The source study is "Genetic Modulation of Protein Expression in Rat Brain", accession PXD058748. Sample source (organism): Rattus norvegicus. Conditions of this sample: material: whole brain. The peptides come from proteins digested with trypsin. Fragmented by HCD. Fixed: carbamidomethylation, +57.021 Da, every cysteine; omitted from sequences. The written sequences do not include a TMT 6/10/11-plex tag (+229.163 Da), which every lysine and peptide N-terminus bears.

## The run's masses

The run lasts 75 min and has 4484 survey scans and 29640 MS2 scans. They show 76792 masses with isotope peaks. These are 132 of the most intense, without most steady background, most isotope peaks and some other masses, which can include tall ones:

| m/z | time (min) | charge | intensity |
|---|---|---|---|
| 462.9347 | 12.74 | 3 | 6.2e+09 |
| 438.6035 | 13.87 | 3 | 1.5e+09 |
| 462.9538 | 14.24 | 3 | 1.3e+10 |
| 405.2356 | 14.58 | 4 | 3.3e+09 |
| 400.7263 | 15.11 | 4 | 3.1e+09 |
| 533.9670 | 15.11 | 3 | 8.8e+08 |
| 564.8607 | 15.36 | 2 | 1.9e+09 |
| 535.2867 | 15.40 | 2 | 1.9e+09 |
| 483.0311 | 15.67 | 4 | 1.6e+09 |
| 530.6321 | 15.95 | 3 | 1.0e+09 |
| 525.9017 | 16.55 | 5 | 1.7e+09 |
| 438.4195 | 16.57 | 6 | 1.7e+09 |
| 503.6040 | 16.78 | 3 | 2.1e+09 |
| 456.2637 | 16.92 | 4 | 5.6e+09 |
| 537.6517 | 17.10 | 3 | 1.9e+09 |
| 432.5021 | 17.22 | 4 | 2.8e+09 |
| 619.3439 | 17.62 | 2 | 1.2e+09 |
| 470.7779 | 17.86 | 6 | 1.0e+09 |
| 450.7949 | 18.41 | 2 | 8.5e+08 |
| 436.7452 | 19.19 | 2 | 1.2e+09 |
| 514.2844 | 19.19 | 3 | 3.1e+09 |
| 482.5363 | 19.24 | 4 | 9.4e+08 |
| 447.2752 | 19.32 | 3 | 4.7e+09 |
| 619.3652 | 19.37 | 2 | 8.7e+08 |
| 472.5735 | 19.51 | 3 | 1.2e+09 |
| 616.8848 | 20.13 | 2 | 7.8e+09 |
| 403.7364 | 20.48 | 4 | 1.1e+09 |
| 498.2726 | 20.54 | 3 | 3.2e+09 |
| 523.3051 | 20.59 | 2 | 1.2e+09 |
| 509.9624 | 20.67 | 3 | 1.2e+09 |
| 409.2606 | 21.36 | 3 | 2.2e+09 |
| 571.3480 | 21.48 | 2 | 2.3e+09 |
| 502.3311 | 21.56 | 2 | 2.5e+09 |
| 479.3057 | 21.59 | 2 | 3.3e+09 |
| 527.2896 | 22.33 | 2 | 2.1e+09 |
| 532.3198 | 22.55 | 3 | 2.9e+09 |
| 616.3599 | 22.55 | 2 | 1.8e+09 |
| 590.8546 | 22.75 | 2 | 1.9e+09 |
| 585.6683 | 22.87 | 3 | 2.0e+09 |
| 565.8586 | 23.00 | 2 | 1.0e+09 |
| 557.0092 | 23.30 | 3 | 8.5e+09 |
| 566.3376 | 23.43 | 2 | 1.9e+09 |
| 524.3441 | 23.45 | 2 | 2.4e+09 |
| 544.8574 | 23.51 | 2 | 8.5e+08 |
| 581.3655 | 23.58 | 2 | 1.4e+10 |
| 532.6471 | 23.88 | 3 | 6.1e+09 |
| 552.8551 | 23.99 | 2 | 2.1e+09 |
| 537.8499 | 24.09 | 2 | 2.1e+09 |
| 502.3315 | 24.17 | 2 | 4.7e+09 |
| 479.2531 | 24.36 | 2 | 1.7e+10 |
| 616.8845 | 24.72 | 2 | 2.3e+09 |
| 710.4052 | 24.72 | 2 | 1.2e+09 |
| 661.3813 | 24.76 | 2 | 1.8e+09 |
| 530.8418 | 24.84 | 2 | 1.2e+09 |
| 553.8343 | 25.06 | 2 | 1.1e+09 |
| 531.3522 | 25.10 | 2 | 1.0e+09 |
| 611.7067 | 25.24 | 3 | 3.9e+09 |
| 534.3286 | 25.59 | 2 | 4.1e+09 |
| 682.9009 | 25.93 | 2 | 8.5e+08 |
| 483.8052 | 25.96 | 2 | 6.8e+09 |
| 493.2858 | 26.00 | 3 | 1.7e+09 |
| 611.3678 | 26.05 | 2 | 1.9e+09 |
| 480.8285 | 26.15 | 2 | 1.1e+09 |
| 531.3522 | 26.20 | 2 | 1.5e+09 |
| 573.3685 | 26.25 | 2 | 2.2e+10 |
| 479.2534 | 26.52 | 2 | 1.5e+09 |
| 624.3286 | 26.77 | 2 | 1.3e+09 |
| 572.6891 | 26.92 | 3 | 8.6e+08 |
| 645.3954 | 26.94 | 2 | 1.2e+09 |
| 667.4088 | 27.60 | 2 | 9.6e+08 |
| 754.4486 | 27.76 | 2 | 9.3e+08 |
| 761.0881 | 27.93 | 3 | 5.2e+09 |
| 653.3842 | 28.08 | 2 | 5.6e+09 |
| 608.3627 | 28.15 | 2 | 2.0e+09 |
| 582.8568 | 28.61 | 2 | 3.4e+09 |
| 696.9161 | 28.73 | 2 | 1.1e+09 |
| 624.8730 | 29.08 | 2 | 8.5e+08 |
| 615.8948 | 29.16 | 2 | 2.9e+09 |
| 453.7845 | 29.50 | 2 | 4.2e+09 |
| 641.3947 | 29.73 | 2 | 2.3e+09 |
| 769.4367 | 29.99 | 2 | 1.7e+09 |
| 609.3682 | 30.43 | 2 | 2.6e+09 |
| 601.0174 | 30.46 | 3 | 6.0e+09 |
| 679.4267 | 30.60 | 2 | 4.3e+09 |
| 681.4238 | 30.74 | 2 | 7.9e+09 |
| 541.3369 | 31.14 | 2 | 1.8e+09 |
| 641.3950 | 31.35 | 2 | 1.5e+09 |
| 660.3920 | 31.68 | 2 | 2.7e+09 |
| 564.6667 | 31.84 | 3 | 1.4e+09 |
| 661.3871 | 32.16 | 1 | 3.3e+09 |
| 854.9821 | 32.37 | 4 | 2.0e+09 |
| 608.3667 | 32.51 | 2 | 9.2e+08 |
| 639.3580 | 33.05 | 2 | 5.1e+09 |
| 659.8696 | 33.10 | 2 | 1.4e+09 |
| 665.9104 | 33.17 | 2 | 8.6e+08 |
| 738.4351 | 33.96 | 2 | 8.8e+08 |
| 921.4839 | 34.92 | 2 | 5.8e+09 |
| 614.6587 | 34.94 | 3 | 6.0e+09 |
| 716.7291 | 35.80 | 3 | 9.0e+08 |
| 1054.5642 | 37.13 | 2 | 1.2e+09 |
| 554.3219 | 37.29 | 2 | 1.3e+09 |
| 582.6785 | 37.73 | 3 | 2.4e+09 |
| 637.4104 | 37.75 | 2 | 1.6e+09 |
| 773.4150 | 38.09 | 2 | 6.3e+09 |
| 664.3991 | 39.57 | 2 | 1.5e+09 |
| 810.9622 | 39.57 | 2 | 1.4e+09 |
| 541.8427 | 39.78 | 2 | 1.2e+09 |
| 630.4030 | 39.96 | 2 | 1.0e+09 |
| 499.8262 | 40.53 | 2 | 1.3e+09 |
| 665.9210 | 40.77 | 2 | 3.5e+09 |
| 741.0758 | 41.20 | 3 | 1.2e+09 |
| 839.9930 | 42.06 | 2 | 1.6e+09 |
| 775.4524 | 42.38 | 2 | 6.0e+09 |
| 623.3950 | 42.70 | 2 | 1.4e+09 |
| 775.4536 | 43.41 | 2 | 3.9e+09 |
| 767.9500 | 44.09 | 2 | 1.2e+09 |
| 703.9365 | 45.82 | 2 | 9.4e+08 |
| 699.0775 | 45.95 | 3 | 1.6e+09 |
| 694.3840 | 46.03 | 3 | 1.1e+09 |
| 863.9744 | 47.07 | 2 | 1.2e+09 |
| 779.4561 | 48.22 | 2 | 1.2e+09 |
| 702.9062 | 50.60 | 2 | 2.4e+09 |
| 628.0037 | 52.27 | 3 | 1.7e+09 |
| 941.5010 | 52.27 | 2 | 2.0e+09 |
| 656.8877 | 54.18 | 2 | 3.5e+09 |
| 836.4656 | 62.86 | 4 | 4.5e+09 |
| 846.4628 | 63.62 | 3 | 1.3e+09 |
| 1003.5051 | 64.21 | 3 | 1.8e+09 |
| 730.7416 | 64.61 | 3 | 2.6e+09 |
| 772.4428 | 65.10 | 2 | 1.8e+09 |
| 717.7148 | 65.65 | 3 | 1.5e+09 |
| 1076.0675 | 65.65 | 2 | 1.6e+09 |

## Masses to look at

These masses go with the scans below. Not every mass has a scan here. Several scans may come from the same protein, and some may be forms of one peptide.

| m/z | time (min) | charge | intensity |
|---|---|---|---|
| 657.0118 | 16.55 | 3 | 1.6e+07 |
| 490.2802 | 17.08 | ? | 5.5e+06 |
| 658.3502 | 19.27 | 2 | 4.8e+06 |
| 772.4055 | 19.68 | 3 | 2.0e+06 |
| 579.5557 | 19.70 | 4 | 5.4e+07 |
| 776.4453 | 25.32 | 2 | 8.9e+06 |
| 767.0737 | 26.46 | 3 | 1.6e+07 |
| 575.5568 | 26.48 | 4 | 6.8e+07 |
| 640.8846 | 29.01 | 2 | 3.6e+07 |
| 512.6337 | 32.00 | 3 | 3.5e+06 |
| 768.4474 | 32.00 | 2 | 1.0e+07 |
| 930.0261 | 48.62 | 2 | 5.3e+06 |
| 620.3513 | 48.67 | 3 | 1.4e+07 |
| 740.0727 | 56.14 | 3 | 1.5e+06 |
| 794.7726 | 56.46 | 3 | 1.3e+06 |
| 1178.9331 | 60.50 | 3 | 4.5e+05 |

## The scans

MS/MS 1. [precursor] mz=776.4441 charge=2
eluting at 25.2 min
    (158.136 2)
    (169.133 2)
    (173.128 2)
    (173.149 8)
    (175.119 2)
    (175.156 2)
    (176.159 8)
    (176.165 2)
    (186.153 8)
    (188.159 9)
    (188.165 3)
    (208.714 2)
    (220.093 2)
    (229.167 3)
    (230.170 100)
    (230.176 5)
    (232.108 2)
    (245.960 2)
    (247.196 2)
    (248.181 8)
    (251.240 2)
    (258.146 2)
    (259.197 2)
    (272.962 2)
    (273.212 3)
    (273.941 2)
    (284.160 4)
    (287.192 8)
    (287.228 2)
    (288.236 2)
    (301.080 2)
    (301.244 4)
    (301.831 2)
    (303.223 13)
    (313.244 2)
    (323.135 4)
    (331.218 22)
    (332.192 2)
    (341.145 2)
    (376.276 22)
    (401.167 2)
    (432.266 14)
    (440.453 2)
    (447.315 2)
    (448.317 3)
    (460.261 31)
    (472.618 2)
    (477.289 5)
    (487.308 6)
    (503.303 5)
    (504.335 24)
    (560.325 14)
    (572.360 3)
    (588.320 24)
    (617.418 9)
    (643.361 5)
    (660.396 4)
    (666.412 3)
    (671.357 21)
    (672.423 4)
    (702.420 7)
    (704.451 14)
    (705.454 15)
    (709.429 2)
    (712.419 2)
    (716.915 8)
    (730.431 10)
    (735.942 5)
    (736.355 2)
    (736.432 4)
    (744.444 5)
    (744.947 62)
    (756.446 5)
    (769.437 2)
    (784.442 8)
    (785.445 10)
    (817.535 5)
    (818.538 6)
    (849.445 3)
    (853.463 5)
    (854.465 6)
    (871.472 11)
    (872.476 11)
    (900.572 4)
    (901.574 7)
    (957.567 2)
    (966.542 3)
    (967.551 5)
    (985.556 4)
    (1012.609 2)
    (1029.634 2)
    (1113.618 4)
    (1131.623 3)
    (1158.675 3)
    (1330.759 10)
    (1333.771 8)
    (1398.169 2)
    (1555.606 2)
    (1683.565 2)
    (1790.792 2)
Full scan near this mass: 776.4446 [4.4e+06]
Marked peaks: 376.276 (y1), 504.335 (y2), 617.418 (y3), 704.451 (y4), 817.535 (y5), 331.218 (b1), 460.261 (b2), 588.320 (b3), 487.308 (y2-NH3), 900.572 (y6-CH4SO), 671.357 (b4-CH4SO), 784.442 (b5-CH4SO), 871.472 (b6-CH4SO), 303.223 (a1), 432.266 (a2), 560.325 (a3), 744.444 (precursor-CH4SO^2), 230.170 (intact tag), 872.476 (b6-CH4SO 13C)
Shortlist:
1. TEQM(+15.99)ISIQK | 0.99
Source protein: Ephexin-1 (Ngef, Q5BKC9)

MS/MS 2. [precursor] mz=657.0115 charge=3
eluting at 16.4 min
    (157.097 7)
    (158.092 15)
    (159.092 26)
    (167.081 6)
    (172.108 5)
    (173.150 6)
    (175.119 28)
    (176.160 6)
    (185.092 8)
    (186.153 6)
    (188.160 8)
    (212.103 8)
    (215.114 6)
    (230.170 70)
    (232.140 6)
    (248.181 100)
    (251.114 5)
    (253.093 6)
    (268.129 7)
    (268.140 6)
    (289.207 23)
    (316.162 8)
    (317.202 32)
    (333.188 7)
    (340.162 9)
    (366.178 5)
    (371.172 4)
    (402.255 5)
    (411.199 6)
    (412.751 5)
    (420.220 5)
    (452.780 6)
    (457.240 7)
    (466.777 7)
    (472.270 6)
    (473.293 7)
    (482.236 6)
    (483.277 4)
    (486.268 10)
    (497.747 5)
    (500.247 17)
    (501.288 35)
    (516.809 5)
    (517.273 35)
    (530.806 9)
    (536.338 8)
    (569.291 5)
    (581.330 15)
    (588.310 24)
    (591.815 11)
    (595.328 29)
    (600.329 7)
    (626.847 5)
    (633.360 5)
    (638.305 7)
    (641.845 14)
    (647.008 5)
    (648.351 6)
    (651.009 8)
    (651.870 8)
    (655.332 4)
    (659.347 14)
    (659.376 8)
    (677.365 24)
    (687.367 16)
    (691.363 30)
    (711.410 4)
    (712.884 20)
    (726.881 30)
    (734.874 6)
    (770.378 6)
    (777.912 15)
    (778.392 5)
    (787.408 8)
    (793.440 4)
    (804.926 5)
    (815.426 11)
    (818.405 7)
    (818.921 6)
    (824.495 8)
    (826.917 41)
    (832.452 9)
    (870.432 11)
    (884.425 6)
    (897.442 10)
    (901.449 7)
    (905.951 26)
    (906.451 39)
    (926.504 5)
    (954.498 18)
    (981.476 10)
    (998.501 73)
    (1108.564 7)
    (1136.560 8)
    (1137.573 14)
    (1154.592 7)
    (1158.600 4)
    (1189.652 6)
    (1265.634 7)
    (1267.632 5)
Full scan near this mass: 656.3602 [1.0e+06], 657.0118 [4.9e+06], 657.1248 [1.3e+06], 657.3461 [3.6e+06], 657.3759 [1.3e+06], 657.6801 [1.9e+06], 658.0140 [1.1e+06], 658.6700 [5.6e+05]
Marked peaks: 175.119 (y1), 232.140 (y2), 333.188 (y3), 420.220 (y4), 517.273 (y5), 588.310 (y6), 659.347 (y7), 787.408 (y8), 901.449 (y9), 998.501 (y10), 734.874 (y13^2), 778.392 (y14^2), 826.917 (y15^2), 317.202 (b1), 501.288 (b3), 687.367 (b4), 815.426 (b5), 486.268 (b6^2), 591.815 (b8^2), 691.363 (b10^2), 726.881 (b11^2), 818.921 (b13^2), 158.092 (y1-NH3), 215.114 (y2-NH3), 316.162 (y3-NH3), 500.247 (y5-NH3), 770.378 (y8-NH3), 884.425 (y9-NH3), 981.476 (y10-NH3), 1137.573 (y11-NH3), 569.291 (y11-NH3^2), 1265.634 (y12-NH3), 818.405 (y15-NH3^2), 483.277 (b3-H2O), 954.498 (b6-NH3), 289.207 (a1), 473.293 (a3), 659.376 (a4), 651.009 (precursor-H2O^3), 157.097 (internal PS-CO), 167.081 (internal PS-H2O), 185.092 (internal PS), 212.103 (internal PN), 340.162 (internal PNQ), 371.172 (internal PSW), 411.199 (internal PNQA), 482.236 (internal PNQAA), 655.332 (internal PSWQR), 159.092 (imm(W)), 230.170 (intact tag)
Shortlist:
1. SPSWQRPNQAAPSTGR | 0.99
Source protein: PDZ and LIM domain protein 5 (Pdlim5, Q62920)

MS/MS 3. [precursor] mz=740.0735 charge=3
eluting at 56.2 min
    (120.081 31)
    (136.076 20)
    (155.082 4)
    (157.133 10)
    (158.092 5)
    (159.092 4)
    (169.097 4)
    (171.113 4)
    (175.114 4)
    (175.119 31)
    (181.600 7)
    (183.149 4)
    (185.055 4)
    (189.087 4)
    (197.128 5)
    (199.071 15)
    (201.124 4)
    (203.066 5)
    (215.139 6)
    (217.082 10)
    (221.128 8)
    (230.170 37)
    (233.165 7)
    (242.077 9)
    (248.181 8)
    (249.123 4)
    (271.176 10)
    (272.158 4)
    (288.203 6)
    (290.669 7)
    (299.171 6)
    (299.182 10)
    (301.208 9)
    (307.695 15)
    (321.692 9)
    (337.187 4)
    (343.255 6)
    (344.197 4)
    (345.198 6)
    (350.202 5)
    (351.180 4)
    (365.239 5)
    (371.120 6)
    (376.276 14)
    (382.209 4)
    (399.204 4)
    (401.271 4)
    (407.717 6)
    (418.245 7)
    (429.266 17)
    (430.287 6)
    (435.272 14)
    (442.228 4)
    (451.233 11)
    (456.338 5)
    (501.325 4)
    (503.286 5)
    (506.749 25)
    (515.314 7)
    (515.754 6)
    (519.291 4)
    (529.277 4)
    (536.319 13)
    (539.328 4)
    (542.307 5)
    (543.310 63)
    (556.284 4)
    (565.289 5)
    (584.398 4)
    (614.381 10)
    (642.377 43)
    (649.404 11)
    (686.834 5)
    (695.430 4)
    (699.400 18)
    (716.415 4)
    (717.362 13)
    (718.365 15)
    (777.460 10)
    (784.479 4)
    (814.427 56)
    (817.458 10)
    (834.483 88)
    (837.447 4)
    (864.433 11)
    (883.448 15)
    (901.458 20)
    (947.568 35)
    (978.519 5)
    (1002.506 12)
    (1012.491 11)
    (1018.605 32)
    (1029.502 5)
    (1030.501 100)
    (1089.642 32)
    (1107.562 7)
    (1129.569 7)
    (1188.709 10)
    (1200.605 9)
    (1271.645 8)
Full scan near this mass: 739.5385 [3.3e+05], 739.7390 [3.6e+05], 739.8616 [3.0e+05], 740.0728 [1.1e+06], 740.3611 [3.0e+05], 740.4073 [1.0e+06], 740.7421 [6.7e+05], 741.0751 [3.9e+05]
Marked peaks: 175.119 (y1), 288.203 (y2), 435.272 (y3), 536.319 (y4), 649.404 (y5), 777.460 (y6), 834.483 (y7), 947.568 (y8), 1018.605 (y9), 1089.642 (y10), 1188.709 (y11), 301.208 (b1), 429.266 (b2), 543.310 (b3), 642.377 (b4), 699.400 (b5), 814.427 (b6), 901.458 (b7), 1030.501 (b8), 1129.569 (b9), 1200.605 (b10), 1271.645 (b11), 158.092 (y1-NH3), 271.176 (y2-NH3), 418.245 (y3-NH3), 519.291 (y4-NH3), 817.458 (y7-NH3), 883.448 (b7-H2O), 1012.491 (b8-H2O), 401.271 (a2), 515.314 (a3), 614.381 (a4), 1002.506 (a8), 171.113 (internal VA), 185.055 (internal DS-H2O), 189.087 (internal SE-CO), 197.128 (internal LT-H2O), 199.071 (internal SE-H2O), 203.066 (internal DS), 215.139 (internal LT), 217.082 (internal SE), 221.128 (internal TF-CO), 249.123 (internal TF), 299.171 (internal IGQ), 120.081 (imm(F)), 230.170 (intact tag)
Shortlist:
1. AQNVGDSEVAAIGQLTFLR | 0.99
Source protein: F-box and leucine-rich repeat protein 18 (Fbxl18, D3ZU50)

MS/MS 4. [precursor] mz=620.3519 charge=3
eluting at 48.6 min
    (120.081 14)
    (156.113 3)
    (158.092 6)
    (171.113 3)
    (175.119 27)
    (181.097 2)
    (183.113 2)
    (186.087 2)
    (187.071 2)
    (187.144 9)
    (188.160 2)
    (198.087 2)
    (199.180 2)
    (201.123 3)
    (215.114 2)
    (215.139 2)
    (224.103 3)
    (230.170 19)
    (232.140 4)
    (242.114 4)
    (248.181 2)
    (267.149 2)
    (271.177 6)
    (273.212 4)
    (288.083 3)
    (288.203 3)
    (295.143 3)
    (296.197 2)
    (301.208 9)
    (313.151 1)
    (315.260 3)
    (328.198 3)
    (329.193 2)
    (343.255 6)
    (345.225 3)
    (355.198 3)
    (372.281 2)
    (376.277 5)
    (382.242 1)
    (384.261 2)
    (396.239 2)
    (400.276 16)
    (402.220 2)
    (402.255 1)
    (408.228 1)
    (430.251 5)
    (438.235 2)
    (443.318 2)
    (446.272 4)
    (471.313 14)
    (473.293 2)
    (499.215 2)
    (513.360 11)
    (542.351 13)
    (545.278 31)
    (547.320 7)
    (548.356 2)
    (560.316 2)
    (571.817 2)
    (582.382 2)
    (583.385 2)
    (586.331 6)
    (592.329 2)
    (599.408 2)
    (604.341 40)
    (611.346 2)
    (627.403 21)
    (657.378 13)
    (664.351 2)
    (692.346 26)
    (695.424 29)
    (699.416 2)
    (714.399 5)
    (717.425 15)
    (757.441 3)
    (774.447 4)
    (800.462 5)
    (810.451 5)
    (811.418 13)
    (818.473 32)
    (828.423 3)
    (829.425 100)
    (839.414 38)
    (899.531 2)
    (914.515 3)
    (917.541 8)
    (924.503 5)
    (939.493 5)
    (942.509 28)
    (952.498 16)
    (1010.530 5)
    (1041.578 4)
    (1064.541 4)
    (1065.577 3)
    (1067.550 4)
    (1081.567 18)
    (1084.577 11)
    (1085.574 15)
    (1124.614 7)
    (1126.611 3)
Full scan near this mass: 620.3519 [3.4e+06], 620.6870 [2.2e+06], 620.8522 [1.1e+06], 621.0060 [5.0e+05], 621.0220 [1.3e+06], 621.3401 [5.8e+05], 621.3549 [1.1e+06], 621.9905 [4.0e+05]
Marked peaks: 175.119 (y1), 232.140 (y2), 345.225 (y3), 446.272 (y4), 547.320 (y5), 604.341 (y6), 717.425 (y7), 818.473 (y8), 917.541 (y9), 343.255 (b1), 400.276 (b2), 471.313 (b3), 542.351 (b4), 657.378 (b5), 714.399 (b6), 829.425 (b7), 942.509 (b8), 1041.578 (b9), 158.092 (y1-NH3), 215.114 (y2-NH3), 328.198 (y3-NH3), 586.331 (y6-H2O), 699.416 (y7-H2O), 800.462 (y8-H2O), 899.531 (y9-H2O), 811.418 (b7-H2O), 924.503 (b8-H2O), 1124.614 (b10-H2O), 315.260 (a1), 372.281 (a2), 443.318 (a3), 914.515 (a8), 171.113 (internal LG), 183.113 (internal VT-H2O), 187.071 (internal AD), 187.144 (internal TL-CO), 201.123 (internal VT), 215.139 (internal TL), 288.083 (internal DGD), 230.170 (intact tag)
Shortlist:
1. IGAADGDLVTLGTTIGR | 0.99
Source protein: Teneurin-2 (Tenm2, Q9R1K2)

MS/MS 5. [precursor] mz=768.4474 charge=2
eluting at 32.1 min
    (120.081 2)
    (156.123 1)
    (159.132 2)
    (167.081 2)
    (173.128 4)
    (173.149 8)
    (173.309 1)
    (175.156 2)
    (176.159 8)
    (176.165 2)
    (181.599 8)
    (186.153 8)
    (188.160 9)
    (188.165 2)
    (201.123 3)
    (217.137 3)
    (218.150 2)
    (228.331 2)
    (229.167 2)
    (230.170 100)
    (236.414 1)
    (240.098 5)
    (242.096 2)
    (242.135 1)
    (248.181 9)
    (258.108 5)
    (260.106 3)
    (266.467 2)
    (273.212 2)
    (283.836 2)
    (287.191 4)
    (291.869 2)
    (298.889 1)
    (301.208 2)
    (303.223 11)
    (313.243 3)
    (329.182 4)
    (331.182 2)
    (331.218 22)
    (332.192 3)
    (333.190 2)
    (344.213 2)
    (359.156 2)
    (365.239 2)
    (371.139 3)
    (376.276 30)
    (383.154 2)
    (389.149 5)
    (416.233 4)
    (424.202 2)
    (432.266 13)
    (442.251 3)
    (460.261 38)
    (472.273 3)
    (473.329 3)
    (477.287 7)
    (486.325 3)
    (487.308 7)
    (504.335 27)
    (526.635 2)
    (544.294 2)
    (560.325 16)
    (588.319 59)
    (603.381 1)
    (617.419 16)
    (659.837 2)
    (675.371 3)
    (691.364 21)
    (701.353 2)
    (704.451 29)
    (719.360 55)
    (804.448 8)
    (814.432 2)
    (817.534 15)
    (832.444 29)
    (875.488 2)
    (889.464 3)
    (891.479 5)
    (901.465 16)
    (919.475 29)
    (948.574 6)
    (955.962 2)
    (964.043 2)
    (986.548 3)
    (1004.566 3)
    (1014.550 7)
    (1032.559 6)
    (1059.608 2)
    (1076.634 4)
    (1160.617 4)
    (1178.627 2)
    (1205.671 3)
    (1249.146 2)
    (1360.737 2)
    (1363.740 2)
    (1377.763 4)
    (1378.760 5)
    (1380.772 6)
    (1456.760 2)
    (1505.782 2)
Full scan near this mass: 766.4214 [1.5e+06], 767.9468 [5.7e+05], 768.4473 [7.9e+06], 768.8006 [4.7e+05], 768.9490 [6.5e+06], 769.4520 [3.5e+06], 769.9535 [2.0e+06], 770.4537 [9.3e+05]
Compared with scan 1, this peptide measures about 15.99 Da lighter. Recurring here: that scan's b1, b2, b3, y1, y2, y3, y4 and y5.
Marked peaks: 376.276 (y1), 504.335 (y2), 617.419 (y3), 704.451 (y4), 817.534 (y5), 948.574 (y6), 1076.634 (y7), 1205.671 (y8), 331.218 (b1), 460.261 (b2), 588.319 (b3), 719.360 (b4), 832.444 (b5), 919.475 (b6), 1032.559 (b7), 1160.617 (b8), 486.325 (y2-H2O), 487.308 (y2-NH3), 344.213 (y4-NH3^2), 1059.608 (y7-NH3), 442.251 (b2-H2O), 701.353 (b4-H2O), 814.432 (b5-H2O), 901.465 (b6-H2O), 1014.550 (b7-H2O), 303.223 (a1), 432.266 (a2), 560.325 (a3), 691.364 (a4), 804.448 (a5), 891.479 (a6), 1004.566 (a7), 173.128 (internal IS-CO), 201.123 (internal IS), 240.098 (internal EQ-H2O), 258.108 (internal EQ), 260.106 (internal QM), 329.182 (internal SIQ), 371.139 (internal EQM-H2O), 389.149 (internal EQM), 230.170 (intact tag)
Shortlist:
1. TEQMISIQK | 0.99
Source protein: Ephexin-1 (Ngef, Q5BKC9)

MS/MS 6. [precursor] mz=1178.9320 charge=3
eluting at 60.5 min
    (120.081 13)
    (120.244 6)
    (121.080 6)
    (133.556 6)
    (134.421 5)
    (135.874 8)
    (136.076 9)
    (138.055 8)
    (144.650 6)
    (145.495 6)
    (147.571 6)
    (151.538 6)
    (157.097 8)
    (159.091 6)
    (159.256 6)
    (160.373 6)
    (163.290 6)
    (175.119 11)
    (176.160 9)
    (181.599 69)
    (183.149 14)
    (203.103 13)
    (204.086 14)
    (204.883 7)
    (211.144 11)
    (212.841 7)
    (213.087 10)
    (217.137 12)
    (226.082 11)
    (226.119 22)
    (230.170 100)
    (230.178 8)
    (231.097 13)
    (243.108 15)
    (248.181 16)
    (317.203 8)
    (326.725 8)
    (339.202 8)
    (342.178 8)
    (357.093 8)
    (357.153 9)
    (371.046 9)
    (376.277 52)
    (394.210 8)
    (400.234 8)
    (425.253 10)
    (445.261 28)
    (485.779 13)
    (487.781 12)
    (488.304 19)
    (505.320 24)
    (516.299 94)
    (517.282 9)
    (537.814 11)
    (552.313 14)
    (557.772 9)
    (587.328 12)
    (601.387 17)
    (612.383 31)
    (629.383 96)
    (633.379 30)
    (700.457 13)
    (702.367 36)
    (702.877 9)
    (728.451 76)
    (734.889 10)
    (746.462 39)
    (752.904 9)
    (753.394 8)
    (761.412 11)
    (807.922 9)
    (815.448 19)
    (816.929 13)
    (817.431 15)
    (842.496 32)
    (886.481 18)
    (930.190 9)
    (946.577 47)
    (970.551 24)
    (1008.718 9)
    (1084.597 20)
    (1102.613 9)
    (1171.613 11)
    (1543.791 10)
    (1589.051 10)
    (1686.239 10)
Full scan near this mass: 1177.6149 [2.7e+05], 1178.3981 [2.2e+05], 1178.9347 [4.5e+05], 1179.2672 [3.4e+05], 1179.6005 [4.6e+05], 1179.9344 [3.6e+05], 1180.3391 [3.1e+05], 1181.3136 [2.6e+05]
Marked peaks: 376.277 (y1), 505.320 (y2), 633.379 (y3), 746.462 (y4), 946.577 (y6), 317.203 (b1), 445.261 (b2), 516.299 (b3), 629.383 (b4), 728.451 (b5), 842.496 (b6), 970.551 (b7), 1084.597 (b8), 488.304 (a3), 601.387 (a4), 700.457 (a5), 342.178 (internal VNQ), 357.153 (internal NQN), 230.170 (intact tag)
Shortlist:
1. SQAIVNQNSETELMLEGDDDAVSLLQEK | 0.99
Source protein: Neurobeachin (Nbea, A0A8I6AP41)

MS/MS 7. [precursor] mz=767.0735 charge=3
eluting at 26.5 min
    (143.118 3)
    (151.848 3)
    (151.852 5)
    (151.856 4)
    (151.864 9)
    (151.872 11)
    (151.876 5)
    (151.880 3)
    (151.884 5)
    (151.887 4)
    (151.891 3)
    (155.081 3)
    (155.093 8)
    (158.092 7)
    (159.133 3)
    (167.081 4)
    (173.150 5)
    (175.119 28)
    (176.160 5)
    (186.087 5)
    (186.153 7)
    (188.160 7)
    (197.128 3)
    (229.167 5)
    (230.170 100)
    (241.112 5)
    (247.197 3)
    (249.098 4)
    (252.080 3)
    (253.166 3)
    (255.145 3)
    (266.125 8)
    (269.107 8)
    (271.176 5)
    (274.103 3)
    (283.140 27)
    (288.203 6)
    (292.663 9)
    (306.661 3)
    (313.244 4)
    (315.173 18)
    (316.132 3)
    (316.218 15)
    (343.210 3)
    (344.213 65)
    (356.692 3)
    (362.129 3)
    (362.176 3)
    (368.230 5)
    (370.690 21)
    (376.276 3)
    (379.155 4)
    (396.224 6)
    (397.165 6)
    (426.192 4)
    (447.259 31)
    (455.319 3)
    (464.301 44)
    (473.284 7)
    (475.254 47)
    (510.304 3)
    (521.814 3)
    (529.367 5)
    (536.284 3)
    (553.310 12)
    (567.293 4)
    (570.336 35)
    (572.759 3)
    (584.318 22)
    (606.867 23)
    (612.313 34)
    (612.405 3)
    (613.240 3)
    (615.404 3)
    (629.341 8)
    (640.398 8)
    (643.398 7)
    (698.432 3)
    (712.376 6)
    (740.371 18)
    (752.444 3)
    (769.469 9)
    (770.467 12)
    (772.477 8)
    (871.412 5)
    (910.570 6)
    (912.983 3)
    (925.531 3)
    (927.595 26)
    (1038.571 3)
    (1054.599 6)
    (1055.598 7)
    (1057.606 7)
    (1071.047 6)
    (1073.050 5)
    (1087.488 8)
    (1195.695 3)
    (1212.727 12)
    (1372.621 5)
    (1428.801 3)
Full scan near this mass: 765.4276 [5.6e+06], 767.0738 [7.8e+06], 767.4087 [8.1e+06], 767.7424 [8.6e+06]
Marked peaks: 175.119 (y1), 288.203 (y2), 473.284 (y4), 570.336 (y5), 927.595 (y6), 464.301 (y6^2), 521.814 (y7^2), 1212.727 (y9), 606.867 (y9^2), 1428.801 (y11), 912.983 (y14^2), 344.213 (b1), 475.254 (b2), 612.313 (b3), 306.661 (b3^2), 740.371 (b4), 370.690 (b4^2), 871.412 (b5), 1087.488 (b7), 572.759 (b8^2), 1372.621 (b10), 158.092 (y1-NH3), 271.176 (y2-NH3), 553.310 (y5-NH3), 910.570 (y6-NH3), 1195.695 (y9-NH3), 362.176 (b4-NH3^2), 316.218 (a1), 447.259 (a2), 584.318 (a3), 712.376 (a4), 155.081 (internal PG), 186.087 (internal GQ), 241.112 (internal MH-CO), 266.125 (internal HQ), 269.107 (internal MH), 274.103 (internal TDG), 283.140 (internal PGQ), 396.224 (internal PGQI), 397.165 (internal MHQ), 455.319 (internal KP), 640.398 (internal KPGQ), 643.398 (internal GLDK), 230.170 (intact tag)
Shortlist:
1. NMHQMTDGLDKPGQIR | 0.99
Source protein: Sodium- and chloride-dependent GABA transporter 1 (Slc6a1, P23978)

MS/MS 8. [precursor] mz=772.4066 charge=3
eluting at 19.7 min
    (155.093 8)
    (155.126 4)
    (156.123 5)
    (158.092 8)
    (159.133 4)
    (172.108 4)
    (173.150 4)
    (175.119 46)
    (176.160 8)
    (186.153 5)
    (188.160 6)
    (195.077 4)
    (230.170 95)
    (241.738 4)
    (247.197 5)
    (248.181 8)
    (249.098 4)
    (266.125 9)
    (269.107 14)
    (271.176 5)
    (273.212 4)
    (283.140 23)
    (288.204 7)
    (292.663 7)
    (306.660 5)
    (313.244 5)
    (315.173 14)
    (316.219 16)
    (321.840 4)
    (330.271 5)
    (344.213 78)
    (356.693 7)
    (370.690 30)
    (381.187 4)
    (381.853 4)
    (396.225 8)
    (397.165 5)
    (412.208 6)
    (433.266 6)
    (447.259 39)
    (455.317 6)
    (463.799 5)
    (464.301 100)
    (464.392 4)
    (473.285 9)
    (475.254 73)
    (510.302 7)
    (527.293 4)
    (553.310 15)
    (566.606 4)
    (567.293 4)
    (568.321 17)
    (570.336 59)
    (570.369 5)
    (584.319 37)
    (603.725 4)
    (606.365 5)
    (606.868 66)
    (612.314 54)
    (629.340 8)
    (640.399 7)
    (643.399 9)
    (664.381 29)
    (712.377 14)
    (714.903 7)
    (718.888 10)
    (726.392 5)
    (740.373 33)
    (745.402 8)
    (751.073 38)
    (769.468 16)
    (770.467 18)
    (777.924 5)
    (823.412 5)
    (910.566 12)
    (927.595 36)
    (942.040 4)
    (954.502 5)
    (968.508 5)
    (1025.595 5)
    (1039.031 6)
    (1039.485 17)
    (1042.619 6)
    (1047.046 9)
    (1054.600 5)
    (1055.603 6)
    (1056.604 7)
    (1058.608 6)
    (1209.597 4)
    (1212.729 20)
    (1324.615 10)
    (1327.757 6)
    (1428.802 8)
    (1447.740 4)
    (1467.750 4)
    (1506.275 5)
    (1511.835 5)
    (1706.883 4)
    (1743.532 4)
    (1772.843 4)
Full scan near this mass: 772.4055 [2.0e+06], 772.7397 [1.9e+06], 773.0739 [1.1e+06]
Against scan 7, this peptide measures about 16.00 Da heavier. Recurring here: scan 7's y2, y4, y5, y6, y6^2, y9, y9^2 and y11.
Marked peaks: 175.119 (y1), 288.204 (y2), 473.285 (y4), 570.336 (y5), 927.595 (y6), 464.301 (y6^2), 1042.619 (y7), 1212.729 (y9), 606.868 (y9^2), 1327.757 (y10), 664.381 (y10^2), 1428.802 (y11), 714.903 (y11^2), 344.213 (b1), 475.254 (b2), 612.314 (b3), 306.660 (b3^2), 740.373 (b4), 370.690 (b4^2), 158.092 (y1-NH3), 271.176 (y2-NH3), 553.310 (y5-NH3), 910.566 (y6-NH3), 1025.595 (y7-NH3), 1511.835 (y12-CH4SO), 823.412 (b5-CH4SO), 1039.485 (b7-CH4SO), 1209.597 (b9-CH4SO), 1324.615 (b10-CH4SO), 316.219 (a1), 447.259 (a2), 584.319 (a3), 712.377 (a4), 751.073 (precursor-CH4SO^3), 266.125 (internal HQ), 269.107 (internal MH), 283.140 (internal PGQ), 396.225 (internal PGQI), 397.165 (internal MHQ), 455.317 (internal KP), 640.399 (internal KPGQ), 643.399 (internal GLDK), 230.170 (intact tag)
Shortlist:
1. NMHQM(+15.99)TDGLDKPGQIR | 0.99
Source protein: Sodium- and chloride-dependent GABA transporter 1 (Slc6a1, P23978)

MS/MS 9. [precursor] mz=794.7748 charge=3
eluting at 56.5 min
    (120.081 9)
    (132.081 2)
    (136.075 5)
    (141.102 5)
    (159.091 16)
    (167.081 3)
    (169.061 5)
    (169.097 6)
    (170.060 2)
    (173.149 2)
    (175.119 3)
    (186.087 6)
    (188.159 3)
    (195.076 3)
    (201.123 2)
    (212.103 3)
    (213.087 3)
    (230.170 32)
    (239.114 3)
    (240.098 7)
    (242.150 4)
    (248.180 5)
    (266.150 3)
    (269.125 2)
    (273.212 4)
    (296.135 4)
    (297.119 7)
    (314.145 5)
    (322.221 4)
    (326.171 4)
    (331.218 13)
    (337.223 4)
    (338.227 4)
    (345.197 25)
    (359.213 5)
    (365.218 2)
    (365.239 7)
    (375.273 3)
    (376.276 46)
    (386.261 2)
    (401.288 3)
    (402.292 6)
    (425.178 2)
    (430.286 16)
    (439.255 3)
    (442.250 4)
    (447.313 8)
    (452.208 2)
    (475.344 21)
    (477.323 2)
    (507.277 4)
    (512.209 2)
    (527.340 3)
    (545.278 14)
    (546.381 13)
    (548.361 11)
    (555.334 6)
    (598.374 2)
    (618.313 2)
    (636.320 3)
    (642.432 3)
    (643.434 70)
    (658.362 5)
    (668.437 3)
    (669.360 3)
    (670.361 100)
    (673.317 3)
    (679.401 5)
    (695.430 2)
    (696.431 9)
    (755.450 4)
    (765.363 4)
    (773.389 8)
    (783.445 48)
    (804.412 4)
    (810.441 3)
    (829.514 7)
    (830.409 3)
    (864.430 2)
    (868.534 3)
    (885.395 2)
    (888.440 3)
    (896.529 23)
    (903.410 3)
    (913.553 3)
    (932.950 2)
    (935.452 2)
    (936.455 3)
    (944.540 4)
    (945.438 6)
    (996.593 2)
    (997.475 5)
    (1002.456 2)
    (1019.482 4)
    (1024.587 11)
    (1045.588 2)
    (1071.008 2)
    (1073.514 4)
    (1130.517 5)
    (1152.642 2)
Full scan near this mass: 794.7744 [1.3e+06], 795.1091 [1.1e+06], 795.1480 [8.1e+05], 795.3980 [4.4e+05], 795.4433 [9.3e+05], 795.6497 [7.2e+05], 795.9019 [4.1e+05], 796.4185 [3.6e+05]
Marked peaks: 376.276 (y1), 475.344 (y2), 546.381 (y3), 643.434 (y4), 322.221 (y4^2), 829.514 (y5), 944.540 (y6), 1045.588 (y7), 345.197 (b1), 442.250 (b2), 555.334 (b3), 670.361 (b4), 783.445 (b5), 896.529 (b6), 1024.587 (b7), 1152.642 (b8), 527.340 (a3), 755.450 (a5), 868.534 (a6), 996.593 (a7), 141.102 (internal PA-CO), 169.097 (internal PA), 186.087 (internal QG), 242.150 (internal IQ), 314.145 (internal QQG), 326.171 (internal PLD), 439.255 (internal PLDI), 159.091 (imm(W)), 230.170 (intact tag)
Shortlist:
1. DPLDIIQQGQTDWPAVK | 0.99
Source protein: Teneurin-2 (Tenm2, Q9R1K2)

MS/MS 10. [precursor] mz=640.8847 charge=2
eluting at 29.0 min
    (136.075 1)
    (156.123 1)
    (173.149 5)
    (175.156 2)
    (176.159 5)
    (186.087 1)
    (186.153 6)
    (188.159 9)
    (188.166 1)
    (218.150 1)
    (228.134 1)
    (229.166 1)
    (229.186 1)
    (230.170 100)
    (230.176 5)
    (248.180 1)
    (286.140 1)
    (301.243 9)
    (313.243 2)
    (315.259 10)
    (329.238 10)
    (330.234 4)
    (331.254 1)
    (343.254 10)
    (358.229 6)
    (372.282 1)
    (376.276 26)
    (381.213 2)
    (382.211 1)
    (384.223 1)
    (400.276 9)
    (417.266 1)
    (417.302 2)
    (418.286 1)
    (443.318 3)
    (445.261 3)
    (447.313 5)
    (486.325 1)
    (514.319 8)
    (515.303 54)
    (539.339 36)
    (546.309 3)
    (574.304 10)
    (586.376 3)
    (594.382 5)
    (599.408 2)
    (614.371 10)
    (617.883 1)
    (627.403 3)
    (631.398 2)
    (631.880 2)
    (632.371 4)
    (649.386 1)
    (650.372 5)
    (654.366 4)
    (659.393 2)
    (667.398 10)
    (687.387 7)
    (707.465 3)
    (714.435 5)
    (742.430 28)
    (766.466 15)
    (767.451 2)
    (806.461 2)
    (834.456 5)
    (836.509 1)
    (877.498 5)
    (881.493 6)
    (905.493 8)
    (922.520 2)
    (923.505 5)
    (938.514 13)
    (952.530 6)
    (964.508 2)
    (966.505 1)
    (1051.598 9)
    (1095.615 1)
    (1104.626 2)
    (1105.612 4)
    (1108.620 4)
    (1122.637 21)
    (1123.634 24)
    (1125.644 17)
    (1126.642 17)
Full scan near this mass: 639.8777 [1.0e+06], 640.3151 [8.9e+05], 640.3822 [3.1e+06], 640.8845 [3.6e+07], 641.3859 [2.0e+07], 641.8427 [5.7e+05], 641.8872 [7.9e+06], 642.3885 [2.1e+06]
Marked peaks: 376.276 (y1), 539.339 (y2), 667.398 (y3), 766.466 (y4), 881.493 (y5), 938.514 (y6), 343.254 (b1), 400.276 (b2), 515.303 (b3), 614.371 (b4), 742.430 (b5), 905.493 (b6), 649.386 (y3-H2O), 650.372 (y3-NH3), 315.259 (a1), 372.282 (a2), 586.376 (a4), 714.435 (a5), 877.498 (a6), 631.880 (precursor-H2O^2), 632.371 (precursor-NH3^2), 136.075 (imm(Y)), 230.170 (intact tag)
Shortlist:
1. LGDVQYK | 0.99
Source protein: Teneurin-2 (Tenm2, Q9R1K2)

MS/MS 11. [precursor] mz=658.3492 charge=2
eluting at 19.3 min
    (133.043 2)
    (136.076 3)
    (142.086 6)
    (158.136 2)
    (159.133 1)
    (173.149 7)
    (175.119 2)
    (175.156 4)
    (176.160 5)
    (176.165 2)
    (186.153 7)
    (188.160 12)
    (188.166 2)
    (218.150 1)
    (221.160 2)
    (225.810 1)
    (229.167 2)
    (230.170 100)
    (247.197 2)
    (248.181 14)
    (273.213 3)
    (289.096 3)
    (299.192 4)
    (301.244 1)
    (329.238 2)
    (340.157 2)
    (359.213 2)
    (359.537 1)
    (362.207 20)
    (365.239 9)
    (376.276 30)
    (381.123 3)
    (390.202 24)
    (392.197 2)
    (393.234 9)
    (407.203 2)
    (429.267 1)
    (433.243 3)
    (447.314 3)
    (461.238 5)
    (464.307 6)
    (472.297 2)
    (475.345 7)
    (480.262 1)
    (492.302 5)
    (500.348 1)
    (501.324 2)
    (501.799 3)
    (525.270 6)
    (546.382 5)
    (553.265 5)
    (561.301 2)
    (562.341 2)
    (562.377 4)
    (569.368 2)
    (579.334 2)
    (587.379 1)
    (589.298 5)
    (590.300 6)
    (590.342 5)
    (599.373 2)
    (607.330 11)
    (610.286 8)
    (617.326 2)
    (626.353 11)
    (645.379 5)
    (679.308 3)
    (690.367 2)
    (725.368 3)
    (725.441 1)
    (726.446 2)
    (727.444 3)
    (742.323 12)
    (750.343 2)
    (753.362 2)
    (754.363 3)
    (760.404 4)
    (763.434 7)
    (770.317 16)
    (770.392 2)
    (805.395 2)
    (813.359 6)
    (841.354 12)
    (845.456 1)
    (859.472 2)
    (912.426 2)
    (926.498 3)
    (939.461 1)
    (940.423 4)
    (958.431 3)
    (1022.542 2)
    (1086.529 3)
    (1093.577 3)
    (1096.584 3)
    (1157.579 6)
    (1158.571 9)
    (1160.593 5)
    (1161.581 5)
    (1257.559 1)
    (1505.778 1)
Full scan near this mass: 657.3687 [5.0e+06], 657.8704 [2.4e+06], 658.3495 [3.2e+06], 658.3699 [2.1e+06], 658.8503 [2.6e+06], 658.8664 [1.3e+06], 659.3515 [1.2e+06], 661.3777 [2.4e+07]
Marked peaks: 376.276 (y1), 475.345 (y2), 546.382 (y3), 763.434 (y5), 926.498 (y6), 390.202 (b1), 553.265 (b2), 610.286 (b3), 770.317 (b4), 841.354 (b5), 940.423 (b6), 362.207 (a1), 525.270 (a2), 742.323 (a4), 813.359 (a5), 912.426 (a6), 289.096 (internal GCA), 381.123 (internal YGC), 133.043 (imm(C(cam))), 136.076 (imm(Y)), 230.170 (intact tag)
Shortlist:
1. CYGCAVK | 0.99
Source protein: Zinc finger FYVE-type containing 19 (Zfyve19, A0ABK0L4Y8)

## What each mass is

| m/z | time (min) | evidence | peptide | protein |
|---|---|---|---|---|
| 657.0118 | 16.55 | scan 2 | SPSWQRPNQAAPSTGR | Pdlim5 |
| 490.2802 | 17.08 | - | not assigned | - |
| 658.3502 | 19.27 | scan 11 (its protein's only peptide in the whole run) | CYGCAVK | Zfyve19 (rests on one peptide) |
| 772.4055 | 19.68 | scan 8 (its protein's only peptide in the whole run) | NMHQM(+15.99)TDGLDKPGQIR | Slc6a1 (rests on one peptide) |
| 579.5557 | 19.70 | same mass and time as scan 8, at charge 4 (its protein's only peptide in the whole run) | NMHQM(+15.99)TDGLDKPGQIR | Slc6a1 (rests on one peptide) |
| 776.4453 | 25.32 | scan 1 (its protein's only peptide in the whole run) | TEQM(+15.99)ISIQK | Ngef (rests on one peptide) |
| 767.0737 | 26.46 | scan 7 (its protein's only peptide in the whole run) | NMHQMTDGLDKPGQIR | Slc6a1 (rests on one peptide) |
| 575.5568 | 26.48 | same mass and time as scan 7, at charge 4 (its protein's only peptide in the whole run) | NMHQMTDGLDKPGQIR | Slc6a1 (rests on one peptide) |
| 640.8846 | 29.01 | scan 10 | LGDVQYK | Tenm2 |
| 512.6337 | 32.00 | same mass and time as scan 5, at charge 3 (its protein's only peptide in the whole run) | TEQMISIQK | Ngef (rests on one peptide) |
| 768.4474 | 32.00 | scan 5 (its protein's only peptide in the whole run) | TEQMISIQK | Ngef (rests on one peptide) |
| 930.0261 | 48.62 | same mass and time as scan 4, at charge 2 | IGAADGDLVTLGTTIGR | Tenm2 |
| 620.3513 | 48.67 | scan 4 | IGAADGDLVTLGTTIGR | Tenm2 |
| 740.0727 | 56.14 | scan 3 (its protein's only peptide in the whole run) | AQNVGDSEVAAIGQLTFLR | Fbxl18 (rests on one peptide) |
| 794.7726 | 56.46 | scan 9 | DPLDIIQQGQTDWPAVK | Tenm2 |
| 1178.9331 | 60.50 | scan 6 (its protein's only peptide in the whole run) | SQAIVNQNSETELMLEGDDDAVSLLQEK | Nbea (rests on one peptide) |

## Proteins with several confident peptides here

- Scans 4, 9 and 10: 3 peptides of Teneurin-2 (Tenm2, Q9R1K2). These scans cover residues 884-900, 2257-2263 and 2624-2640 of its 2774 residues.